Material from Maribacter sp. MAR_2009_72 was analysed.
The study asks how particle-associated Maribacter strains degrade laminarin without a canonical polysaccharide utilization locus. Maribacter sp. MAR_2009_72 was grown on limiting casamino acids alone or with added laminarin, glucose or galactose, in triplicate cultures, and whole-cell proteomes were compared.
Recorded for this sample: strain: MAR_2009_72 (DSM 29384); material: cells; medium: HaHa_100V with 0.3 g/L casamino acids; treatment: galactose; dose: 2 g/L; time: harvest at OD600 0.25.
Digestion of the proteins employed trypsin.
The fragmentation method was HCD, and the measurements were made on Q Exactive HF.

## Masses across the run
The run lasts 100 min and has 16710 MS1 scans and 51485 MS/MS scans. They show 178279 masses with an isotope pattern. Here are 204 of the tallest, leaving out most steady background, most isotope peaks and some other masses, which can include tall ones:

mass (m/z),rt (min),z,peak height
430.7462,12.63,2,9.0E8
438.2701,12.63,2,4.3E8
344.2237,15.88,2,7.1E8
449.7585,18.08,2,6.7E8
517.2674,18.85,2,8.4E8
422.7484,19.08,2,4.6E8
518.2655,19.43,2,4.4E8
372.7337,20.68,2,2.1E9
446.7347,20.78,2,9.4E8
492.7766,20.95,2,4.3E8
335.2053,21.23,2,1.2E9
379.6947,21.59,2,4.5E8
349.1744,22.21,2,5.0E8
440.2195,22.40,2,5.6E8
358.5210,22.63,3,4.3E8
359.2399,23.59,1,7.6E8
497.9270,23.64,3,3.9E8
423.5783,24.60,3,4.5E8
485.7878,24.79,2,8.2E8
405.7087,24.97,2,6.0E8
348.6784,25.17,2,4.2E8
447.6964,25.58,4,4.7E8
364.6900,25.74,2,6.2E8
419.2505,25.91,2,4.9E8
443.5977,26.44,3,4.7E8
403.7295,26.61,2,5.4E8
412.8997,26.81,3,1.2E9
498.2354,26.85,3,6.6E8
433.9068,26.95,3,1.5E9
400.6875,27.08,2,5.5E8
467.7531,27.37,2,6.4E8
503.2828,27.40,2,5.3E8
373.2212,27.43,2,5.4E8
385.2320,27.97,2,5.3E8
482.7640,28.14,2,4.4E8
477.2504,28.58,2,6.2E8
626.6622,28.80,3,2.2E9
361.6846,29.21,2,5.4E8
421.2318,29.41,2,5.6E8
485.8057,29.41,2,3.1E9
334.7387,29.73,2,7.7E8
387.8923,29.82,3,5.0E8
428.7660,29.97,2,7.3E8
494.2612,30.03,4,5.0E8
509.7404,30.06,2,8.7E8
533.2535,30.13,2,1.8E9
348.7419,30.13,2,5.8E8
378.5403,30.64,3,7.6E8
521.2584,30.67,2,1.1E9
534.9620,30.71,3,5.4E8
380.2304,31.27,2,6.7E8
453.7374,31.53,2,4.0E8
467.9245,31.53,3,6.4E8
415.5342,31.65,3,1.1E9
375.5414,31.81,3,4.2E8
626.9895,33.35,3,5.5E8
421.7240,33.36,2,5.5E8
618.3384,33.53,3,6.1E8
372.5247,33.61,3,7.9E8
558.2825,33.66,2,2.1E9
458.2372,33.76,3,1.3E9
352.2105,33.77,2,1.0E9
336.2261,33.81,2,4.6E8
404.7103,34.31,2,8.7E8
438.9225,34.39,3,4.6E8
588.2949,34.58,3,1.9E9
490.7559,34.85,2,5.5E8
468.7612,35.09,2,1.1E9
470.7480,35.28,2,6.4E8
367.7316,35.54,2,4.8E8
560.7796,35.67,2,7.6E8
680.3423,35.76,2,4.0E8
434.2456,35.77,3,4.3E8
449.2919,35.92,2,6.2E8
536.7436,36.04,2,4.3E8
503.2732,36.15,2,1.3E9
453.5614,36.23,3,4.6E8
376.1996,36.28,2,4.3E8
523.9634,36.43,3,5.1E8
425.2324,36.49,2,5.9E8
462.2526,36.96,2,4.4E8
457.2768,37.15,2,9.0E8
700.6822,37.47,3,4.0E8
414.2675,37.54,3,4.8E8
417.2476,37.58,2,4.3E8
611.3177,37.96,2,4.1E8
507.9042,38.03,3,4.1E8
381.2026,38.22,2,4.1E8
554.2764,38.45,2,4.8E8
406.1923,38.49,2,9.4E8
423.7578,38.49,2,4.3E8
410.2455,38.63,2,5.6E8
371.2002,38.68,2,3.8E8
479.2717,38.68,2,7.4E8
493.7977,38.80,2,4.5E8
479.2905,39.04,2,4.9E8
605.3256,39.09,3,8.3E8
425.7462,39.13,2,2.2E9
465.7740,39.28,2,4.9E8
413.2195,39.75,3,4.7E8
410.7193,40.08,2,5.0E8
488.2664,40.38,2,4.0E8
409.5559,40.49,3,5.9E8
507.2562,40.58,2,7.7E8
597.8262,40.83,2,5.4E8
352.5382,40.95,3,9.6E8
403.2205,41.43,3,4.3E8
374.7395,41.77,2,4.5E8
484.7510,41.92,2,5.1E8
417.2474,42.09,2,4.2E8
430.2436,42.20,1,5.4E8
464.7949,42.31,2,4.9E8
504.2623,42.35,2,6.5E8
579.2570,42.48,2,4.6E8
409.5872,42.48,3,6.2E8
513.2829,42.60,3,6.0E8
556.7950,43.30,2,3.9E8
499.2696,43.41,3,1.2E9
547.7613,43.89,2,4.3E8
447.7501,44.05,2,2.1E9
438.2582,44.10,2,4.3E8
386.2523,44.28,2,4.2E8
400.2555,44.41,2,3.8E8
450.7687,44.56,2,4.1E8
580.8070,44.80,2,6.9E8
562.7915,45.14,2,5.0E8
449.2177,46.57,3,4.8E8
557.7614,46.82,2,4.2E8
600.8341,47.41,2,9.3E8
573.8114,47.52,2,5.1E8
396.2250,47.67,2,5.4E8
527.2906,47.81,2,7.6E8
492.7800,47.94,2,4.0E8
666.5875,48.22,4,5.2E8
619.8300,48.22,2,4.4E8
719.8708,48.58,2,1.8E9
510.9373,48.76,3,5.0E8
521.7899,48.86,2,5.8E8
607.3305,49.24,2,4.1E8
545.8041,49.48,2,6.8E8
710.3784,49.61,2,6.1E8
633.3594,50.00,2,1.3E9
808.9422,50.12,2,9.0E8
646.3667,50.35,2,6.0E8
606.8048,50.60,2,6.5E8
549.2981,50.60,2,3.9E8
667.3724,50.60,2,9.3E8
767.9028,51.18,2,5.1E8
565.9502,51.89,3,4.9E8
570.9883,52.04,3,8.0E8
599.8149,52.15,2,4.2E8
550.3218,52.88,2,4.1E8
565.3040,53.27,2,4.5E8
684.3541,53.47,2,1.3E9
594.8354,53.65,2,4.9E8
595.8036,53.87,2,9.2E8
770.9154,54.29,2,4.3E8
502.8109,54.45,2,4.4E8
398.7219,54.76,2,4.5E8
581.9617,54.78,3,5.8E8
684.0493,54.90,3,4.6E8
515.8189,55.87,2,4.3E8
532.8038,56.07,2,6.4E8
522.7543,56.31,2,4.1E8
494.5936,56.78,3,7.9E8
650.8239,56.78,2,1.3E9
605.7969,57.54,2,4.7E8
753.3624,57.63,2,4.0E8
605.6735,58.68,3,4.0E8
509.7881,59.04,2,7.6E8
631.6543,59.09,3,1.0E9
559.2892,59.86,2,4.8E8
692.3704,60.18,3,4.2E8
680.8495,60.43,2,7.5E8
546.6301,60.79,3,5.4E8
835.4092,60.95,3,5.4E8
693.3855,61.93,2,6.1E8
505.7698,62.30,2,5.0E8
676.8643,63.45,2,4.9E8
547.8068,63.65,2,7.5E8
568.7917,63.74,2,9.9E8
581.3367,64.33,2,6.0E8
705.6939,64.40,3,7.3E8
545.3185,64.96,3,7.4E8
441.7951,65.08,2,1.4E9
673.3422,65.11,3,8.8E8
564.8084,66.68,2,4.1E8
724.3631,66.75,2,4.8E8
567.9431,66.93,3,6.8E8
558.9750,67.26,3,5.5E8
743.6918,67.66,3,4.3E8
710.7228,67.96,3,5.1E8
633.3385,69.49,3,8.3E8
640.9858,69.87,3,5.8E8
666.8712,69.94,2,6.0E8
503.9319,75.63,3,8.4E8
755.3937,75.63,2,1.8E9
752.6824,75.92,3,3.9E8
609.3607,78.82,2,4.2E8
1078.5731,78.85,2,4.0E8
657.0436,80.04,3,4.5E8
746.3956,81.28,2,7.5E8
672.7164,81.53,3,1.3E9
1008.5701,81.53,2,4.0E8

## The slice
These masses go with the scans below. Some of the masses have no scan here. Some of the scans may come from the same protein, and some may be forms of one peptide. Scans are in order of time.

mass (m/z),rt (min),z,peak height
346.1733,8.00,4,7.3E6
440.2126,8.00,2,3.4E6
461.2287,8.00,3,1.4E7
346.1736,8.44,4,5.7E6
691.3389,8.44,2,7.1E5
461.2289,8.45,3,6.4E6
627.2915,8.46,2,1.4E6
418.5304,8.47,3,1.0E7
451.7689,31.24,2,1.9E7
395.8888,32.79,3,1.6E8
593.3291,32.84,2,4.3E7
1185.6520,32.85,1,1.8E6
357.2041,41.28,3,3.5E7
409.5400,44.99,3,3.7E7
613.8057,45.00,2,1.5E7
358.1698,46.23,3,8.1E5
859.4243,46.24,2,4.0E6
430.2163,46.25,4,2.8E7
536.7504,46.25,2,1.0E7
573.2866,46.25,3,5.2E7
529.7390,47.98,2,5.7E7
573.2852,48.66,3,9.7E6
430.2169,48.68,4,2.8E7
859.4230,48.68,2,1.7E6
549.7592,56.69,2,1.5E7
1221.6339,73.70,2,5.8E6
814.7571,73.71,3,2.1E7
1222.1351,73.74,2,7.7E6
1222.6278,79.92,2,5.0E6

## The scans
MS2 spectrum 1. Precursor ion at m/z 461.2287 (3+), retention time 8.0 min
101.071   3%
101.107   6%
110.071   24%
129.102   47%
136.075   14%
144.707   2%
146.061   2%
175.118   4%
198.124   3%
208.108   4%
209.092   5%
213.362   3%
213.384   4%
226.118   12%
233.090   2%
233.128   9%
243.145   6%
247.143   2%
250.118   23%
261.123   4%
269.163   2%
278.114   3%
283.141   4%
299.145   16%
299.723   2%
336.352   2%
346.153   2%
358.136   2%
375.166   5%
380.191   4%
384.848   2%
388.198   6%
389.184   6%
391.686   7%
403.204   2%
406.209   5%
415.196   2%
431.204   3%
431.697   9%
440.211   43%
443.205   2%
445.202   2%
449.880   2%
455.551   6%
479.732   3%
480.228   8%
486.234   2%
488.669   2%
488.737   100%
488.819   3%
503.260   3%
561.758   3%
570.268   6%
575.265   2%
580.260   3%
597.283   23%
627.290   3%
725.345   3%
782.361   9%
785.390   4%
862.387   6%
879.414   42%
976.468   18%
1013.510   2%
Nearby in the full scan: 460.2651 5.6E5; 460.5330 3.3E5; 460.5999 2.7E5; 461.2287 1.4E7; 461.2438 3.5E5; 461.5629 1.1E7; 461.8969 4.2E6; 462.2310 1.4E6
Peptide call: KNYPPGQHGNNR - near certain, 99%
Protein: Small ribosomal subunit protein uS4 (rpsD, A0A1H4NC46, Maribacter dokdonensis)
What each peak is: 175.118 is y1, 403.204 is y3, 597.283 is y5, 299.145 is y5^2, 725.345 is y6, 782.361 is y7, 391.686 is y7^2, 879.414 is y8, 440.211 is y8^2, 976.468 is y9, 488.737 is y9^2, 570.268 is y10^2, 627.290 is y11^2, 243.145 is b2, 406.209 is b3, 503.260 is b4, 785.390 is b7, 580.260 is y5-NH3, 862.387 is y8-NH3, 431.697 is y8-NH3^2, 480.228 is y9-NH3^2, 561.758 is y10-NH3^2, 226.118 is b2-NH3, 388.198 is b3-H2O, 389.184 is b3-NH3, 486.234 is b4-NH3, 101.107 is a1, 455.551 is precursor-NH3^3, 233.128 is internal YP-CO, 250.118 is internal NY-CO, 261.123 is internal YP, 278.114 is internal NY, 283.141 is internal PGQ, 375.166 is internal NYP, 380.191 is internal PPGQ, 415.196 is internal YPPG, 101.071 is Imm-Q, 110.071 is Imm-H, 136.075 is Imm-Y

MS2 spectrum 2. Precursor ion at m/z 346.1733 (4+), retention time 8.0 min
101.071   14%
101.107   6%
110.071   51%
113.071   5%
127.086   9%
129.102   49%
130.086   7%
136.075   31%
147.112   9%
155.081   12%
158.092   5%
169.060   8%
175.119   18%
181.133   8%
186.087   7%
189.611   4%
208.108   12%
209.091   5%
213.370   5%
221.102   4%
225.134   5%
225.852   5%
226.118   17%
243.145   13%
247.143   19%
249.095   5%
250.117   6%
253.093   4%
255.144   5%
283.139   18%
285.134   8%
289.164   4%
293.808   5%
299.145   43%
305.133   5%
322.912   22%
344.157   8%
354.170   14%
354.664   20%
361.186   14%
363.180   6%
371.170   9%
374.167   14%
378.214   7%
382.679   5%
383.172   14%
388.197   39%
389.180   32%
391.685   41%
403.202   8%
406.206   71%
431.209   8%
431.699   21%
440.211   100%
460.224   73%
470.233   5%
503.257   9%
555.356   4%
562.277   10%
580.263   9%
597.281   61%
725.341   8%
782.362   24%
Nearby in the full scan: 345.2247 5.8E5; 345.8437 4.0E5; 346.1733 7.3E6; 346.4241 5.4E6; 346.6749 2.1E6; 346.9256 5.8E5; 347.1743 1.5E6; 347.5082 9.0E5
The same neutral mass as scan 1, at another charge and at about the same time. The peaks in common include scan 1's y1, y3, y5, y5^2, y6, y7, y7^2 and y8^2.
Peptide call: KNYPPGQHGNNR - near certain, 99%
Protein: Small ribosomal subunit protein uS4 (rpsD, A0A1H4NC46, Maribacter dokdonensis)
What each peak is: 175.119 is y1, 289.164 is y2, 403.202 is y3, 460.224 is y4, 597.281 is y5, 299.145 is y5^2, 725.341 is y6, 782.362 is y7, 391.685 is y7^2, 440.211 is y8^2, 293.808 is y8^3, 243.145 is b2, 406.206 is b3, 503.257 is b4, 158.092 is y1-NH3, 580.263 is y5-NH3, 354.664 is y6-NH3^2, 383.172 is y7-NH3^2, 431.699 is y8-NH3^2, 225.134 is b2-H2O, 226.118 is b2-NH3, 113.071 is b2-H2O^2, 388.197 is b3-H2O, 389.180 is b3-NH3, 101.107 is a1, 378.214 is a3, 127.086 is internal PG-CO, 155.081 is internal PG, 186.087 is internal GQ, 283.139 is internal PGQ, 101.071 is Imm-Q, 110.071 is Imm-H, 136.075 is Imm-Y

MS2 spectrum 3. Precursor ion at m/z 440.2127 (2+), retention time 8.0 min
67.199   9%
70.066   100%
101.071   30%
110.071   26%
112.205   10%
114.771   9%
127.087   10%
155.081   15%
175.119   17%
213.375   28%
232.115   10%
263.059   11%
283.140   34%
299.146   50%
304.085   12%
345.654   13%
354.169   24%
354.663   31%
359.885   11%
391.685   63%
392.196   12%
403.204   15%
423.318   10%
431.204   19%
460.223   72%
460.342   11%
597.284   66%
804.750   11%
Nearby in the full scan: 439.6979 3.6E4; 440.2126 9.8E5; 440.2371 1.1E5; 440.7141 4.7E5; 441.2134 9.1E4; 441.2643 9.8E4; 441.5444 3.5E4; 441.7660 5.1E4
Relative to scan 2, the neutral mass is about 502.25 Da lighter. The two peak together, so the shorter may have broken off the longer in the ion source. Shared peaks include scan 2's y1, y3, y4, y5, y5^2 and y7^2.
Peptide call: PGQHGNNR - near certain, 99%
Protein: Small ribosomal subunit protein uS4 (rpsD, A0A1H4NC46, Maribacter dokdonensis)
What each peak is: 175.119 is y1, 403.204 is y3, 460.223 is y4, 597.284 is y5, 299.146 is y5^2, 391.685 is y7^2, 155.081 is b2, 283.140 is b3, 354.663 is y6-NH3^2, 127.087 is a2, 431.204 is precursor-H2O^2, 70.066 is Imm-P, 101.071 is Imm-Q, 110.071 is Imm-H

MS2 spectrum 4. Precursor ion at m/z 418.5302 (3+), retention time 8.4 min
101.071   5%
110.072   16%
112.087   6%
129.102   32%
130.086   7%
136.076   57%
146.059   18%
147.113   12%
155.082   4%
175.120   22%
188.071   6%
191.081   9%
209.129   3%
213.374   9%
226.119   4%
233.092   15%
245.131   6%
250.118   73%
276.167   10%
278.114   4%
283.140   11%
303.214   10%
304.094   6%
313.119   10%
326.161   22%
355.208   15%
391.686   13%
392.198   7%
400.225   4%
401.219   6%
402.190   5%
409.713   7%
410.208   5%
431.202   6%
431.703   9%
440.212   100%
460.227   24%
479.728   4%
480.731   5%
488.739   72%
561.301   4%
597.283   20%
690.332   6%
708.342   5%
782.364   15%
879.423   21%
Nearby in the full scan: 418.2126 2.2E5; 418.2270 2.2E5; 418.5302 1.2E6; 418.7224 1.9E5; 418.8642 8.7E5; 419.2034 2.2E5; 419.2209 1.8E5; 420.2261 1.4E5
Against scan 2, this peptide measures about 128.10 Da lighter. The peaks in common include that scan's y1, y4, y5, y7, y7^2 and y8^2. Moved by the same mass: scan 2's b3 to 278.114 (b2 here).
Peptide call: NYPPGQHGNNR - near certain, 99%
Protein: Small ribosomal subunit protein uS4 (rpsD, A0A1H4NC46, Maribacter dokdonensis)
What each peak is: 175.120 is y1, 460.227 is y4, 597.283 is y5, 782.364 is y7, 391.686 is y7^2, 879.423 is y8, 440.212 is y8^2, 488.739 is y9^2, 326.161 is y9^3, 278.114 is b2, 431.703 is y8-NH3^2, 250.118 is a2, 155.082 is internal PG, 283.140 is internal PGQ, 101.071 is Imm-Q, 110.072 is Imm-H, 112.087 is Imm-R-NH3, 136.076 is Imm-Y

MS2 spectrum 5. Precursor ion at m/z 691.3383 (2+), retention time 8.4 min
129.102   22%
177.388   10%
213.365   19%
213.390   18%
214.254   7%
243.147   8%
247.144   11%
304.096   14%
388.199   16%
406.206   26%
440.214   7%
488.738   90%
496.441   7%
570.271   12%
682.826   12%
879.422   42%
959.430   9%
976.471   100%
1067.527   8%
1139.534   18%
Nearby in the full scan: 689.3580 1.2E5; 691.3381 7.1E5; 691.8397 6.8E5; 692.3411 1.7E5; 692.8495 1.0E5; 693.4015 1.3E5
Same neutral mass as scan 2, at another charge and at about the same time. Shared peaks include that scan's b2, b3 and y8^2.
Peptide call: KNYPPGQHGNNR - very likely, 90%
Protein: Small ribosomal subunit protein uS4 (rpsD, A0A1H4NC46, Maribacter dokdonensis)
What each peak is: 879.422 is y8, 440.214 is y8^2, 976.471 is y9, 488.738 is y9^2, 1139.534 is y10, 570.271 is y10^2, 243.147 is b2, 406.206 is b3, 388.199 is b3-H2O, 682.826 is precursor-NH3^2

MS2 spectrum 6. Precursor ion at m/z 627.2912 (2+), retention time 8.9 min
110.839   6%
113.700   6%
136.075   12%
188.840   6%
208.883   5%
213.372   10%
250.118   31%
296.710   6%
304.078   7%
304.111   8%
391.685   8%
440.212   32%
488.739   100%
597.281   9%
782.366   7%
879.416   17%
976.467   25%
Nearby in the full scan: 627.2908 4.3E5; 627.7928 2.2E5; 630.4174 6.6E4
The same neutral mass as scan 4, at another charge. Recurring here: scan 4's y5, y7, y7^2, y8, y8^2 and y9^2.
Peptide call: NYPPGQHGNNR - very likely, 90%
Protein: Small ribosomal subunit protein uS4 (rpsD, A0A1H4NC46, Maribacter dokdonensis)
What each peak is: 597.281 is y5, 782.366 is y7, 391.685 is y7^2, 879.416 is y8, 440.212 is y8^2, 976.467 is y9, 488.739 is y9^2, 250.118 is a2, 136.075 is Imm-Y

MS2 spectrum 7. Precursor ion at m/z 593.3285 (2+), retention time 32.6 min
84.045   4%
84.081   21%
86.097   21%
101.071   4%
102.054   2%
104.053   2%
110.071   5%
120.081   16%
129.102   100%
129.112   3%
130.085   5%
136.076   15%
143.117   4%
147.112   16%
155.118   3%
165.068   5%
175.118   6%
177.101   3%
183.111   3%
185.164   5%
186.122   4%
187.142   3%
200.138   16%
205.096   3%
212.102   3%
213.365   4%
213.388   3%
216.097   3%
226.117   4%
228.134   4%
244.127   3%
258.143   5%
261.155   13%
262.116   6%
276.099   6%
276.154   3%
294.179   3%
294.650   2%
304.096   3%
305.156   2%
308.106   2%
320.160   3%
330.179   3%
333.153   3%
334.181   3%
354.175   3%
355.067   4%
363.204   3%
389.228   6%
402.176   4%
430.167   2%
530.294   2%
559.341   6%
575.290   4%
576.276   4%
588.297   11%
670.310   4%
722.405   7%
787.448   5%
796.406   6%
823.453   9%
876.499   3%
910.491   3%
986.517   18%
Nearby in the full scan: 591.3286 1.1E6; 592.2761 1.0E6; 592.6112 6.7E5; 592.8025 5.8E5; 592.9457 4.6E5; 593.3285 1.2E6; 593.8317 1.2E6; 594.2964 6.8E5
Peptide call: AKYTYGILEK - near certain, 99%
Protein: Small ribosomal subunit protein uS4 (rpsD, A0A1H4NC46, Maribacter dokdonensis)
What each peak is: 147.112 is y1, 276.154 is y2, 559.341 is y5, 722.405 is y6, 823.453 is y7, 986.517 is y8, 200.138 is b2, 363.204 is b3, 910.491 is b8, 129.102 is y1-H2O, 130.085 is y1-NH3, 258.143 is y2-H2O, 183.111 is b2-NH3, 305.156 is b5-H2O^2, 84.045 is Imm-E-H2O, 84.081 is Imm-K-NH3, 86.097 is Imm-L/I, 102.054 is Imm-E, 136.076 is Imm-Y

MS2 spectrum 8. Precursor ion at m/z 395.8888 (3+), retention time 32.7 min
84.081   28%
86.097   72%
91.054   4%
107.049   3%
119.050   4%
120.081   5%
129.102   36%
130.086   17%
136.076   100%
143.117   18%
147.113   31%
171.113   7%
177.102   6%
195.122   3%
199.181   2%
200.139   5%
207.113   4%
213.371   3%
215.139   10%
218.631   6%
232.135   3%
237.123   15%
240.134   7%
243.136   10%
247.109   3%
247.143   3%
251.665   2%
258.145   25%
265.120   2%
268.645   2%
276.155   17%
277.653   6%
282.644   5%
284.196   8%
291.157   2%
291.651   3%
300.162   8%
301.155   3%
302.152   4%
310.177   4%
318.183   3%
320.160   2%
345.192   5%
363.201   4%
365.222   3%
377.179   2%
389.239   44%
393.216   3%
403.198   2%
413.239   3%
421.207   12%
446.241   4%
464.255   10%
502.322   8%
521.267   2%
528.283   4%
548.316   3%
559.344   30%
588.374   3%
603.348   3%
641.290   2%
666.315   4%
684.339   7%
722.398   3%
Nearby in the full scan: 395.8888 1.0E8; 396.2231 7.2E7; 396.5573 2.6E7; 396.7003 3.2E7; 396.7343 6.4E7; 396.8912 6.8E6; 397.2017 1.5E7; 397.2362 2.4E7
Same neutral mass as scan 7, at another charge and at about the same time. Shared peaks include that scan's b2, b3, y1, y2 and y5.
Peptide call: AKYTYGILEK - near certain, 99%
Protein: Small ribosomal subunit protein uS4 (rpsD, A0A1H4NC46, Maribacter dokdonensis)
What each peak is: 147.113 is y1, 276.155 is y2, 389.239 is y3, 195.122 is y3^2, 502.322 is y4, 251.665 is y4^2, 559.344 is y5, 200.139 is b2, 363.201 is b3, 464.255 is b4, 684.339 is b6, 129.102 is y1-H2O, 130.086 is y1-NH3, 258.145 is y2-H2O, 345.192 is b3-H2O, 446.241 is b4-H2O, 143.117 is internal GI-CO, 171.113 is internal GI, 215.139 is internal LE-CO, 237.123 is internal YT-CO, 243.136 is internal LE, 247.109 is internal YT-H2O, 265.120 is internal YT, 284.196 is internal GIL, 393.216 is internal KYT, 413.239 is internal GILE, 84.081 is Imm-K-NH3, 86.097 is Imm-L/I, 136.076 is Imm-Y

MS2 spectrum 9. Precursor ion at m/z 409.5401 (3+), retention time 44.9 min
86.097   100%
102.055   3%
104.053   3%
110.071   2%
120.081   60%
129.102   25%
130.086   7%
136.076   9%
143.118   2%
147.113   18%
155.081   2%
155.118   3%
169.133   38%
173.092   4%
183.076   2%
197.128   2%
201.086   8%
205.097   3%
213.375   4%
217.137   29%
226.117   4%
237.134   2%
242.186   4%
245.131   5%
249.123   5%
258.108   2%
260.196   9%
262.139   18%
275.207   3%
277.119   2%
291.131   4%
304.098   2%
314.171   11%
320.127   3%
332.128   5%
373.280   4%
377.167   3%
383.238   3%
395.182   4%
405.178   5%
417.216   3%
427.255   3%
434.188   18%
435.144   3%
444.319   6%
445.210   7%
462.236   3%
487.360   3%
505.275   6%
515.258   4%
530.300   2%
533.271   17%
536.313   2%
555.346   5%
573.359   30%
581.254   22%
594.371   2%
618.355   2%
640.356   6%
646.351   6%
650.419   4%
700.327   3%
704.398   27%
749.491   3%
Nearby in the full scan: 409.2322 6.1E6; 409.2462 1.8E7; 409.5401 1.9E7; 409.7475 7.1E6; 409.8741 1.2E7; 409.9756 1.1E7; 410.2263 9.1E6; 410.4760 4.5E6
Peptide call: KFGEAIFGDDK - near certain, 99%
Protein: Small ribosomal subunit protein uS4 (rpsD, A0A1H4NC46, Maribacter dokdonensis)
What each peak is: 147.113 is y1, 262.139 is y2, 377.167 is y3, 434.188 is y4, 581.254 is y5, 291.131 is y5^2, 462.236 is b4, 533.271 is b5, 646.351 is b6, 129.102 is y1-H2O, 130.086 is y1-NH3, 445.210 is b4-NH3, 515.258 is b5-H2O, 417.216 is b8-NH3^2, 505.275 is a5, 618.355 is a6, 173.092 is internal EA-CO, 183.076 is internal EA-H2O, 201.086 is internal EA, 205.097 is internal FG, 258.108 is internal GEA, 314.171 is internal EAI, 405.178 is internal FGEA, 86.097 is Imm-L/I, 102.055 is Imm-E, 120.081 is Imm-F

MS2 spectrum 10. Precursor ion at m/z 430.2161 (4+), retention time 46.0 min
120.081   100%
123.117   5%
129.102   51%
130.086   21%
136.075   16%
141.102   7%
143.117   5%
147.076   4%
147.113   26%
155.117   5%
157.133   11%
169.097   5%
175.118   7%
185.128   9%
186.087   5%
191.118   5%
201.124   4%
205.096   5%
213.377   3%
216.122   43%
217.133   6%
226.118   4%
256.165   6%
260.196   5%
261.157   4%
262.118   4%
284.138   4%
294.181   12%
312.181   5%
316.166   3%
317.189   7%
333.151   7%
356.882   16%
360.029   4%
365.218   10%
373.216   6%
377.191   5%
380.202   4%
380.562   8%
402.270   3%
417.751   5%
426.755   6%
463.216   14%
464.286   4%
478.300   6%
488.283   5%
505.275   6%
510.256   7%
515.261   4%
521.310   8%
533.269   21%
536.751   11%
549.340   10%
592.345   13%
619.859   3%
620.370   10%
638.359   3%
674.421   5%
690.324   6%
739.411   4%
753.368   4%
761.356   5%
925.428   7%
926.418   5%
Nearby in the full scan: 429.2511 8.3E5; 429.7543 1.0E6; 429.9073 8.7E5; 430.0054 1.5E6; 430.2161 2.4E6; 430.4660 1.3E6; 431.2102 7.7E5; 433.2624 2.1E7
Relative to scan 9, the neutral mass is about 491.24 Da heavier. Shared peaks include scan 9's b5 and y1. Moved by the same mass, divided by the ion's charge: that scan's y2 to 753.368 (y6 here), y4 to 925.428 (y8 here), y5^2 to 536.751 (y9^2 here).
Peptide call: KFGEAIFGDDKSFEK - near certain, 98%
Protein: Small ribosomal subunit protein uS4 (rpsD, A0A1H4NC46, Maribacter dokdonensis)
What each peak is: 147.113 is y1, 510.256 is y4, 638.359 is y5, 753.368 is y6, 377.191 is y6^2, 925.428 is y8, 463.216 is y8^2, 536.751 is y9^2, 533.269 is b5, 129.102 is y1-H2O, 130.086 is y1-NH3, 316.166 is b3-NH3, 515.261 is b5-H2O, 505.275 is a5, 120.081 is Imm-F

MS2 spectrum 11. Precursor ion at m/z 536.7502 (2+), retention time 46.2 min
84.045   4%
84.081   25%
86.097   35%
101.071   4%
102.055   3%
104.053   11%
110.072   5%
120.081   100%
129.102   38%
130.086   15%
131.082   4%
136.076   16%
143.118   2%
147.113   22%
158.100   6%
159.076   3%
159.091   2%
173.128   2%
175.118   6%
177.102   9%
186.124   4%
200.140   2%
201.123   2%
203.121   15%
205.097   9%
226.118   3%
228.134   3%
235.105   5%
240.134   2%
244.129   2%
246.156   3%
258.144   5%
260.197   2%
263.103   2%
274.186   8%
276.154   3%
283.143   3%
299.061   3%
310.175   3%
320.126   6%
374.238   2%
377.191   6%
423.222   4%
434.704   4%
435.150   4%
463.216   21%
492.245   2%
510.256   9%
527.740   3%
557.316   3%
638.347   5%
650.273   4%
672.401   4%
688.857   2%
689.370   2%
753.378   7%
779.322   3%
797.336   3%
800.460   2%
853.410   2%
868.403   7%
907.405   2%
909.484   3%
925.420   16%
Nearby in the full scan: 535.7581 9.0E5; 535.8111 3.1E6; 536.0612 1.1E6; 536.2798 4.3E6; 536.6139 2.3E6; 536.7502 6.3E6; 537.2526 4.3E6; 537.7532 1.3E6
Compared with scan 10, this peptide measures about 645.35 Da lighter. The two peak together, so the shorter may have broken off the longer in the ion source. Shared peaks include that scan's y1, y4, y5, y6, y6^2, y8 and y8^2.
Peptide call: FGDDKSFEK - near certain, 99%
Protein: Small ribosomal subunit protein uS4 (rpsD, A0A1H4NC46, Maribacter dokdonensis)
What each peak is: 147.113 is y1, 276.154 is y2, 423.222 is y3, 510.256 is y4, 638.347 is y5, 753.378 is y6, 377.191 is y6^2, 868.403 is y7, 434.704 is y7^2, 925.420 is y8, 463.216 is y8^2, 205.097 is b2, 320.126 is b3, 435.150 is b4, 650.273 is b6, 797.336 is b7, 129.102 is y1-H2O, 130.086 is y1-NH3, 258.144 is y2-H2O, 492.245 is y4-H2O, 907.405 is y8-H2O, 177.102 is a2, 527.740 is precursor-H2O^2, 235.105 is internal SF, 244.129 is internal DK, 84.045 is Imm-E-H2O, 84.081 is Imm-K-NH3, 102.055 is Imm-E, 120.081 is Imm-F

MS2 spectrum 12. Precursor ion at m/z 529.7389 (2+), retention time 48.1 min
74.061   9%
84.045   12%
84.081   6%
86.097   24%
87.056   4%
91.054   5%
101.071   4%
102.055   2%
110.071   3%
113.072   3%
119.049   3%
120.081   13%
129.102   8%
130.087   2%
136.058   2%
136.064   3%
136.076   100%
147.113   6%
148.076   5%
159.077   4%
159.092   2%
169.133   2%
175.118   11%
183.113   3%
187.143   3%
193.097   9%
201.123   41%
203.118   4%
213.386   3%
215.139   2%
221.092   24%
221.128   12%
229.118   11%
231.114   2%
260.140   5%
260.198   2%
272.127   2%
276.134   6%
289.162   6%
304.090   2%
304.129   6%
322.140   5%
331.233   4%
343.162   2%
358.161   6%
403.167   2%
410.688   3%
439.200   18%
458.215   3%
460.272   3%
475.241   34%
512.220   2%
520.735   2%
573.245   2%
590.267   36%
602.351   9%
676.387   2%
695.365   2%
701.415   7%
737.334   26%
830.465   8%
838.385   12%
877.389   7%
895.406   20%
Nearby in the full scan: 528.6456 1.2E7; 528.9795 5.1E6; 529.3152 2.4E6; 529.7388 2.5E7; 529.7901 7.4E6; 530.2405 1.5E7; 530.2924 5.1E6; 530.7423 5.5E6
Peptide call: YGTFDWNR - near certain, 99%
What each peak is: 175.118 is y1, 289.162 is y2, 475.241 is y3, 590.267 is y4, 737.334 is y5, 838.385 is y6, 895.406 is y7, 221.092 is b2, 322.140 is b3, 458.215 is y3-NH3, 573.245 is y4-NH3, 410.688 is y6-H2O^2, 877.389 is y7-H2O, 439.200 is y7-H2O^2, 304.129 is b3-H2O, 193.097 is a2, 520.735 is precursor-H2O^2, 159.077 is internal GT, 74.061 is Imm-T, 87.056 is Imm-N, 120.081 is Imm-F, 136.076 is Imm-Y, 159.092 is Imm-W
Looks chimeric with: DIEVAAEALK, charge 2, m/z 529.79; its peaks: 147.113 is y1, 229.118 is b2, 260.198 is y2, 331.233 is y3, 358.161 is b3, 602.351 is y6, 701.415 is y7, 830.465 is y8

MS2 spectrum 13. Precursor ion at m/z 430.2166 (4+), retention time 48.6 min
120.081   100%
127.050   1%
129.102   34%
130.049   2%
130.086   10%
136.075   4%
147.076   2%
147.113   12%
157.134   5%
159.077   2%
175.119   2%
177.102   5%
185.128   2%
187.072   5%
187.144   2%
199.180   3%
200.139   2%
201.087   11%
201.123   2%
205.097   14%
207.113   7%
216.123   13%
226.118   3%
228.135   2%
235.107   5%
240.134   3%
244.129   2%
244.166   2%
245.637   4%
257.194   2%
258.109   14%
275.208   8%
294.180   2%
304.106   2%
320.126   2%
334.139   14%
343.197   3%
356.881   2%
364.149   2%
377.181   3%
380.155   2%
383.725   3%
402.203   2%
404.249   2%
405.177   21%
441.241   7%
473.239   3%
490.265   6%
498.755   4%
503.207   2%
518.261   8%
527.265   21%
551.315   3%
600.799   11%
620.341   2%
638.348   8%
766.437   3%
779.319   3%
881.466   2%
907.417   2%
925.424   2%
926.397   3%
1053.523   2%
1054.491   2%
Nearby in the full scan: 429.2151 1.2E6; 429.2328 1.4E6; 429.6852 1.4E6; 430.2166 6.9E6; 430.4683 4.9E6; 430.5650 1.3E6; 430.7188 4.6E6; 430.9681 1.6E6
Peptide call: FGEAIFGDDKSFEKK - near certain, 99%
Protein: Small ribosomal subunit protein uS4 (rpsD, A0A1H4NC46, Maribacter dokdonensis)
What each peak is: 147.113 is y1, 275.208 is y2, 404.249 is y3, 551.315 is y4, 638.348 is y5, 766.437 is y6, 383.725 is y6^2, 881.466 is y7, 441.241 is y7^2, 498.755 is y8^2, 1053.523 is y9, 527.265 is y9^2, 600.799 is y10^2, 205.097 is b2, 334.139 is b3, 405.177 is b4, 518.261 is b5, 129.102 is y1-H2O, 130.086 is y1-NH3, 620.341 is y5-H2O, 177.102 is a2, 377.181 is a4, 490.265 is a5, 157.134 is internal AI-CO, 159.077 is internal GE-CO, 185.128 is internal AI, 187.072 is internal GE, 201.087 is internal EA, 207.113 is internal SF-CO, 235.107 is internal SF, 244.129 is internal DK, 258.109 is internal GEA, 320.126 is internal FGD, 364.149 is internal SFE, 120.081 is Imm-F

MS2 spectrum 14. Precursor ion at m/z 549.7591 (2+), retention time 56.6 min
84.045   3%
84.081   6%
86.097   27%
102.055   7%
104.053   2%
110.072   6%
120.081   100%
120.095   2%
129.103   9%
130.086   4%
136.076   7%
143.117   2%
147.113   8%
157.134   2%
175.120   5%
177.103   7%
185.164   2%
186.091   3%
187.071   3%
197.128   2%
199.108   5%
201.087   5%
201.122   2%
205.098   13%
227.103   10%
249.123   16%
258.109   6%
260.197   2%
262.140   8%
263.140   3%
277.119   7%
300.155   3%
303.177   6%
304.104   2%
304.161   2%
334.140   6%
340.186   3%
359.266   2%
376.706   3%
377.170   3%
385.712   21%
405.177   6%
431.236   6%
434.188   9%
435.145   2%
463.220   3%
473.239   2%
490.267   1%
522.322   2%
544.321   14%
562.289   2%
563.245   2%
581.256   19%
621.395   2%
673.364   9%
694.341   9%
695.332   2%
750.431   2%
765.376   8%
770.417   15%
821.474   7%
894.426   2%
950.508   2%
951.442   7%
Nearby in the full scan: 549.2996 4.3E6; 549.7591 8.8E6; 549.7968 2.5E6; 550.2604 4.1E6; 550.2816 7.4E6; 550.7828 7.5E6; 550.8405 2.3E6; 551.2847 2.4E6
Relative to scan 9, the neutral mass is about 128.09 Da lighter. Shared peaks include that scan's y1, y2, y3, y4 and y5. Shifted by that mass: scan 9's b4 to 334.140 (b3 here), b5 to 405.177 (b4 here).
Peptide call: FGEAIFGDDK - near certain, 99%
Protein: Small ribosomal subunit protein uS4 (rpsD, A0A1H4NC46, Maribacter dokdonensis)
What each peak is: 147.113 is y1, 262.140 is y2, 377.170 is y3, 434.188 is y4, 581.256 is y5, 694.341 is y6, 765.376 is y7, 894.426 is y8, 951.442 is y9, 205.098 is b2, 334.140 is b3, 405.177 is b4, 129.103 is y1-H2O, 130.086 is y1-NH3, 563.245 is y5-H2O, 177.103 is a2, 187.071 is internal GE, 201.087 is internal EA, 258.109 is internal GEA, 84.045 is Imm-E-H2O, 84.081 is Imm-K-NH3, 86.097 is Imm-L/I, 102.055 is Imm-E, 120.081 is Imm-F

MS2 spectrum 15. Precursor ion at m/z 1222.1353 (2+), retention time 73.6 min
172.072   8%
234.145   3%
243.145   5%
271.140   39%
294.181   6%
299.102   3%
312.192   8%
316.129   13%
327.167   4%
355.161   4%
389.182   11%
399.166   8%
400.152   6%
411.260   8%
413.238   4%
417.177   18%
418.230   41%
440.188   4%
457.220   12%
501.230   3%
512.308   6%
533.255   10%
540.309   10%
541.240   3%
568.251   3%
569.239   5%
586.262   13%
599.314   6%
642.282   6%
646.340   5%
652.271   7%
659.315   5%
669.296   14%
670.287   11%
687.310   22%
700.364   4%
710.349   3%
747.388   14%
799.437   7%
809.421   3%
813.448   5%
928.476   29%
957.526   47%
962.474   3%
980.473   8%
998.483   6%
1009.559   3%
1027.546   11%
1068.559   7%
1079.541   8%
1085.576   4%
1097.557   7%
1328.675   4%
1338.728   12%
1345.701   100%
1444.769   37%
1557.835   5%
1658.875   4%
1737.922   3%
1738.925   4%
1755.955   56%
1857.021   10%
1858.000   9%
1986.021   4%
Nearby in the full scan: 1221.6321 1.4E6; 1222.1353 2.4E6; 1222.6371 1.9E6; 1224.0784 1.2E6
Peptide call: NGVWETPTIVPYQPITLDPSSK at M+1 - near certain, 99%
What each peak is: 234.145 is y2, 418.230 is y4, 533.255 is y5, 646.340 is y6, 747.388 is y7, 957.526 is y9, 1085.576 is y10, 1345.701 is y12, 1444.769 is y13, 1755.955 is y16, 172.072 is b2, 271.140 is b3, 457.220 is b4, 586.262 is b5, 687.310 is b6, 1097.557 is b10, 1068.559 is y10-NH3, 1328.675 is y12-NH3, 1738.925 is y16-NH3, 440.188 is b4-NH3, 568.251 is b5-H2O, 569.239 is b5-NH3, 669.296 is b6-H2O, 670.287 is b6-NH3, 243.145 is a3, 659.315 is a6, 294.181 is internal PTI-H2O, 312.192 is internal PTI, 316.129 is internal WE, 389.182 is internal PYQ, 399.166 is internal WET-H2O, 411.260 is internal PTIV, 413.238 is internal TPTI, 417.177 is internal WET, 700.364 is internal PYQPIT

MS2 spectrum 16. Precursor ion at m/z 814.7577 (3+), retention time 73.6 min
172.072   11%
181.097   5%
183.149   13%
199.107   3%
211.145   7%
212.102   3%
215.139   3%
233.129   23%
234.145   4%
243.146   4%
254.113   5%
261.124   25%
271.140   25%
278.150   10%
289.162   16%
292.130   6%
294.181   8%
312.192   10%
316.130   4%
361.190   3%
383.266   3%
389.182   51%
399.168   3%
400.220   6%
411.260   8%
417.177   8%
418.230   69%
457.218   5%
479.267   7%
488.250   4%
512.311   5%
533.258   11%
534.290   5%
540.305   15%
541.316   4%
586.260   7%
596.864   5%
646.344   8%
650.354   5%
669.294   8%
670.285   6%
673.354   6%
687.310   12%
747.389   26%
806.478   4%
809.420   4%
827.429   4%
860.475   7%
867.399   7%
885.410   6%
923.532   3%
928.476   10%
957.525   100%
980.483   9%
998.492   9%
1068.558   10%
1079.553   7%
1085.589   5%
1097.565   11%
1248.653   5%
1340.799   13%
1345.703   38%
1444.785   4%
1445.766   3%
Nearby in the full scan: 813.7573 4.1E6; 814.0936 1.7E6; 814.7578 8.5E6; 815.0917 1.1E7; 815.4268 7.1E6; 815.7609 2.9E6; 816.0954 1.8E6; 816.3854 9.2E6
Peptide call: NGVWETPTIVPYQPITLDPSSK - near certain, 99%
What each peak is: 234.145 is y2, 418.230 is y4, 533.258 is y5, 646.344 is y6, 747.389 is y7, 860.475 is y8, 957.525 is y9, 479.267 is y9^2, 1085.589 is y10, 1248.653 is y11, 1345.703 is y12, 673.354 is y12^2, 172.072 is b2, 271.140 is b3, 457.218 is b4, 586.260 is b5, 687.310 is b6, 885.410 is b8, 998.492 is b9, 1097.565 is b10, 400.220 is y4-H2O, 1068.558 is y10-NH3, 534.290 is y10-H2O^2, 254.113 is b3-NH3, 669.294 is b6-H2O, 670.285 is b6-NH3, 867.399 is b8-H2O, 980.483 is b9-H2O, 1079.553 is b10-H2O, 243.146 is a3, 181.097 is internal TP-H2O, 183.149 is internal PI-CO, 199.107 is internal TP, 211.145 is internal PI, 215.139 is internal TI, 233.129 is internal PY-CO, 261.124 is internal PY, 292.130 is internal YQ, 294.181 is internal PTI-H2O, 312.192 is internal PTI, 316.130 is internal WE, 389.182 is internal PYQ, 399.168 is internal WET-H2O, 411.260 is internal PTIV, 417.177 is internal WET, 488.250 is internal VPYQ, 540.305 is internal PITLD

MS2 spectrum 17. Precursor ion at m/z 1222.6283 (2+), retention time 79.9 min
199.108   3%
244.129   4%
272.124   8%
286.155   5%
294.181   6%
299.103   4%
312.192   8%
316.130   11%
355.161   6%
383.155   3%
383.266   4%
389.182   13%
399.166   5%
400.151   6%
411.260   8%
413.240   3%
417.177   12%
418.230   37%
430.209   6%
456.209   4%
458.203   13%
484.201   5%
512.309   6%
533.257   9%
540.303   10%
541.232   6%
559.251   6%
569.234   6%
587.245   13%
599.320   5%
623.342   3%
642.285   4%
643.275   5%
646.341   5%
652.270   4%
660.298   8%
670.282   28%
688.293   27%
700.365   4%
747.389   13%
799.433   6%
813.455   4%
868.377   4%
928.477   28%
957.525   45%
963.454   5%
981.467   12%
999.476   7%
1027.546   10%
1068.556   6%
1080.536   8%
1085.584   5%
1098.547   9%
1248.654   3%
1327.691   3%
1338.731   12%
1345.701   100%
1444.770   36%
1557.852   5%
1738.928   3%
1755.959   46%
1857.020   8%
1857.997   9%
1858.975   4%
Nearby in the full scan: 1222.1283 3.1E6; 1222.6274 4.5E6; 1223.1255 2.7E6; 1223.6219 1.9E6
Peptide call: N[Deamidated]GVWETPTIVPYQPITLDPSSK at M+1 - very likely, 90%
What each peak is: 418.230 is y4, 533.257 is y5, 646.341 is y6, 747.389 is y7, 957.525 is y9, 1085.584 is y10, 1248.654 is y11, 1345.701 is y12, 1444.770 is y13, 1557.852 is y14, 1755.959 is y16, 272.124 is b3, 458.203 is b4, 587.245 is b5, 688.293 is b6, 999.476 is b9, 1098.547 is b10, 1068.556 is y10-NH3, 1327.691 is y12-H2O, 1738.928 is y16-NH3, 569.234 is b5-H2O, 670.282 is b6-H2O, 868.377 is b8-H2O, 981.467 is b9-H2O, 1080.536 is b10-H2O, 244.129 is a3, 430.209 is a4, 559.251 is a5, 660.298 is a6, 199.108 is internal TP, 286.155 is internal VW, 294.181 is internal PTI-H2O, 312.192 is internal PTI, 316.130 is internal WE, 389.182 is internal PYQ, 399.166 is internal WET-H2O, 411.260 is internal PTIV, 413.240 is internal TPTI, 417.177 is internal WET, 540.303 is internal PITLD, 599.320 is internal PYQPI, 700.365 is internal PYQPIT

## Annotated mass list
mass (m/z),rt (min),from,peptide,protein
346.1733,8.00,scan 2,KNYPPGQHGNNR,rpsD
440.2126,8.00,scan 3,PGQHGNNR,rpsD
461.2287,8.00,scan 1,KNYPPGQHGNNR,rpsD
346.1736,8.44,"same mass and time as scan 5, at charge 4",KNYPPGQHGNNR,rpsD
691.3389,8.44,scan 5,KNYPPGQHGNNR,rpsD
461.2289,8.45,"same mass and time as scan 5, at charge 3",KNYPPGQHGNNR,rpsD
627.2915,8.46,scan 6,NYPPGQHGNNR,rpsD
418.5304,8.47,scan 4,NYPPGQHGNNR,rpsD
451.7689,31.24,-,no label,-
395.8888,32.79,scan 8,AKYTYGILEK,rpsD
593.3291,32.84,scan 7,AKYTYGILEK,rpsD
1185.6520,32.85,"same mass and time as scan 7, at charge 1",AKYTYGILEK,rpsD
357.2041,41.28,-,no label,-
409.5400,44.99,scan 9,KFGEAIFGDDK,rpsD
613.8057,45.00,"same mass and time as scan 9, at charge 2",KFGEAIFGDDK,rpsD
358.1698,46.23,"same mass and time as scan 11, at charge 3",FGDDKSFEK,rpsD
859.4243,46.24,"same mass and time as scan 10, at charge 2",KFGEAIFGDDKSFEK,rpsD
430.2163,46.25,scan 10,KFGEAIFGDDKSFEK,rpsD
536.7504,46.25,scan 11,FGDDKSFEK,rpsD
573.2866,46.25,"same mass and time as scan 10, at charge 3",KFGEAIFGDDKSFEK,rpsD
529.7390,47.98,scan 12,YGTFDWNR,-
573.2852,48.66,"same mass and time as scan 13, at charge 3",FGEAIFGDDKSFEKK,rpsD
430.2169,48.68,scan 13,FGEAIFGDDKSFEKK,rpsD
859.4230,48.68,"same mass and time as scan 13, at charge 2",FGEAIFGDDKSFEKK,rpsD
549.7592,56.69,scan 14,FGEAIFGDDK,rpsD
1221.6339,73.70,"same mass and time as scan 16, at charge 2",NGVWETPTIVPYQPITLDPSSK,-
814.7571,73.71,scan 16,NGVWETPTIVPYQPITLDPSSK,-
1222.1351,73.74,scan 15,NGVWETPTIVPYQPITLDPSSK at M+1,-
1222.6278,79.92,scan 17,N[Deamidated]GVWETPTIVPYQPITLDPSSK at M+1,-

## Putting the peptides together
- Scans 1, 2, 3, 4, 5, 6, 7, 8, 9, 10, 11, 13 and 14: 9 peptides of Small ribosomal subunit protein uS4 (rpsD, A0A1H4NC46, Maribacter dokdonensis). These scans cover residues 14-40 and 58-67 of its 201 residues.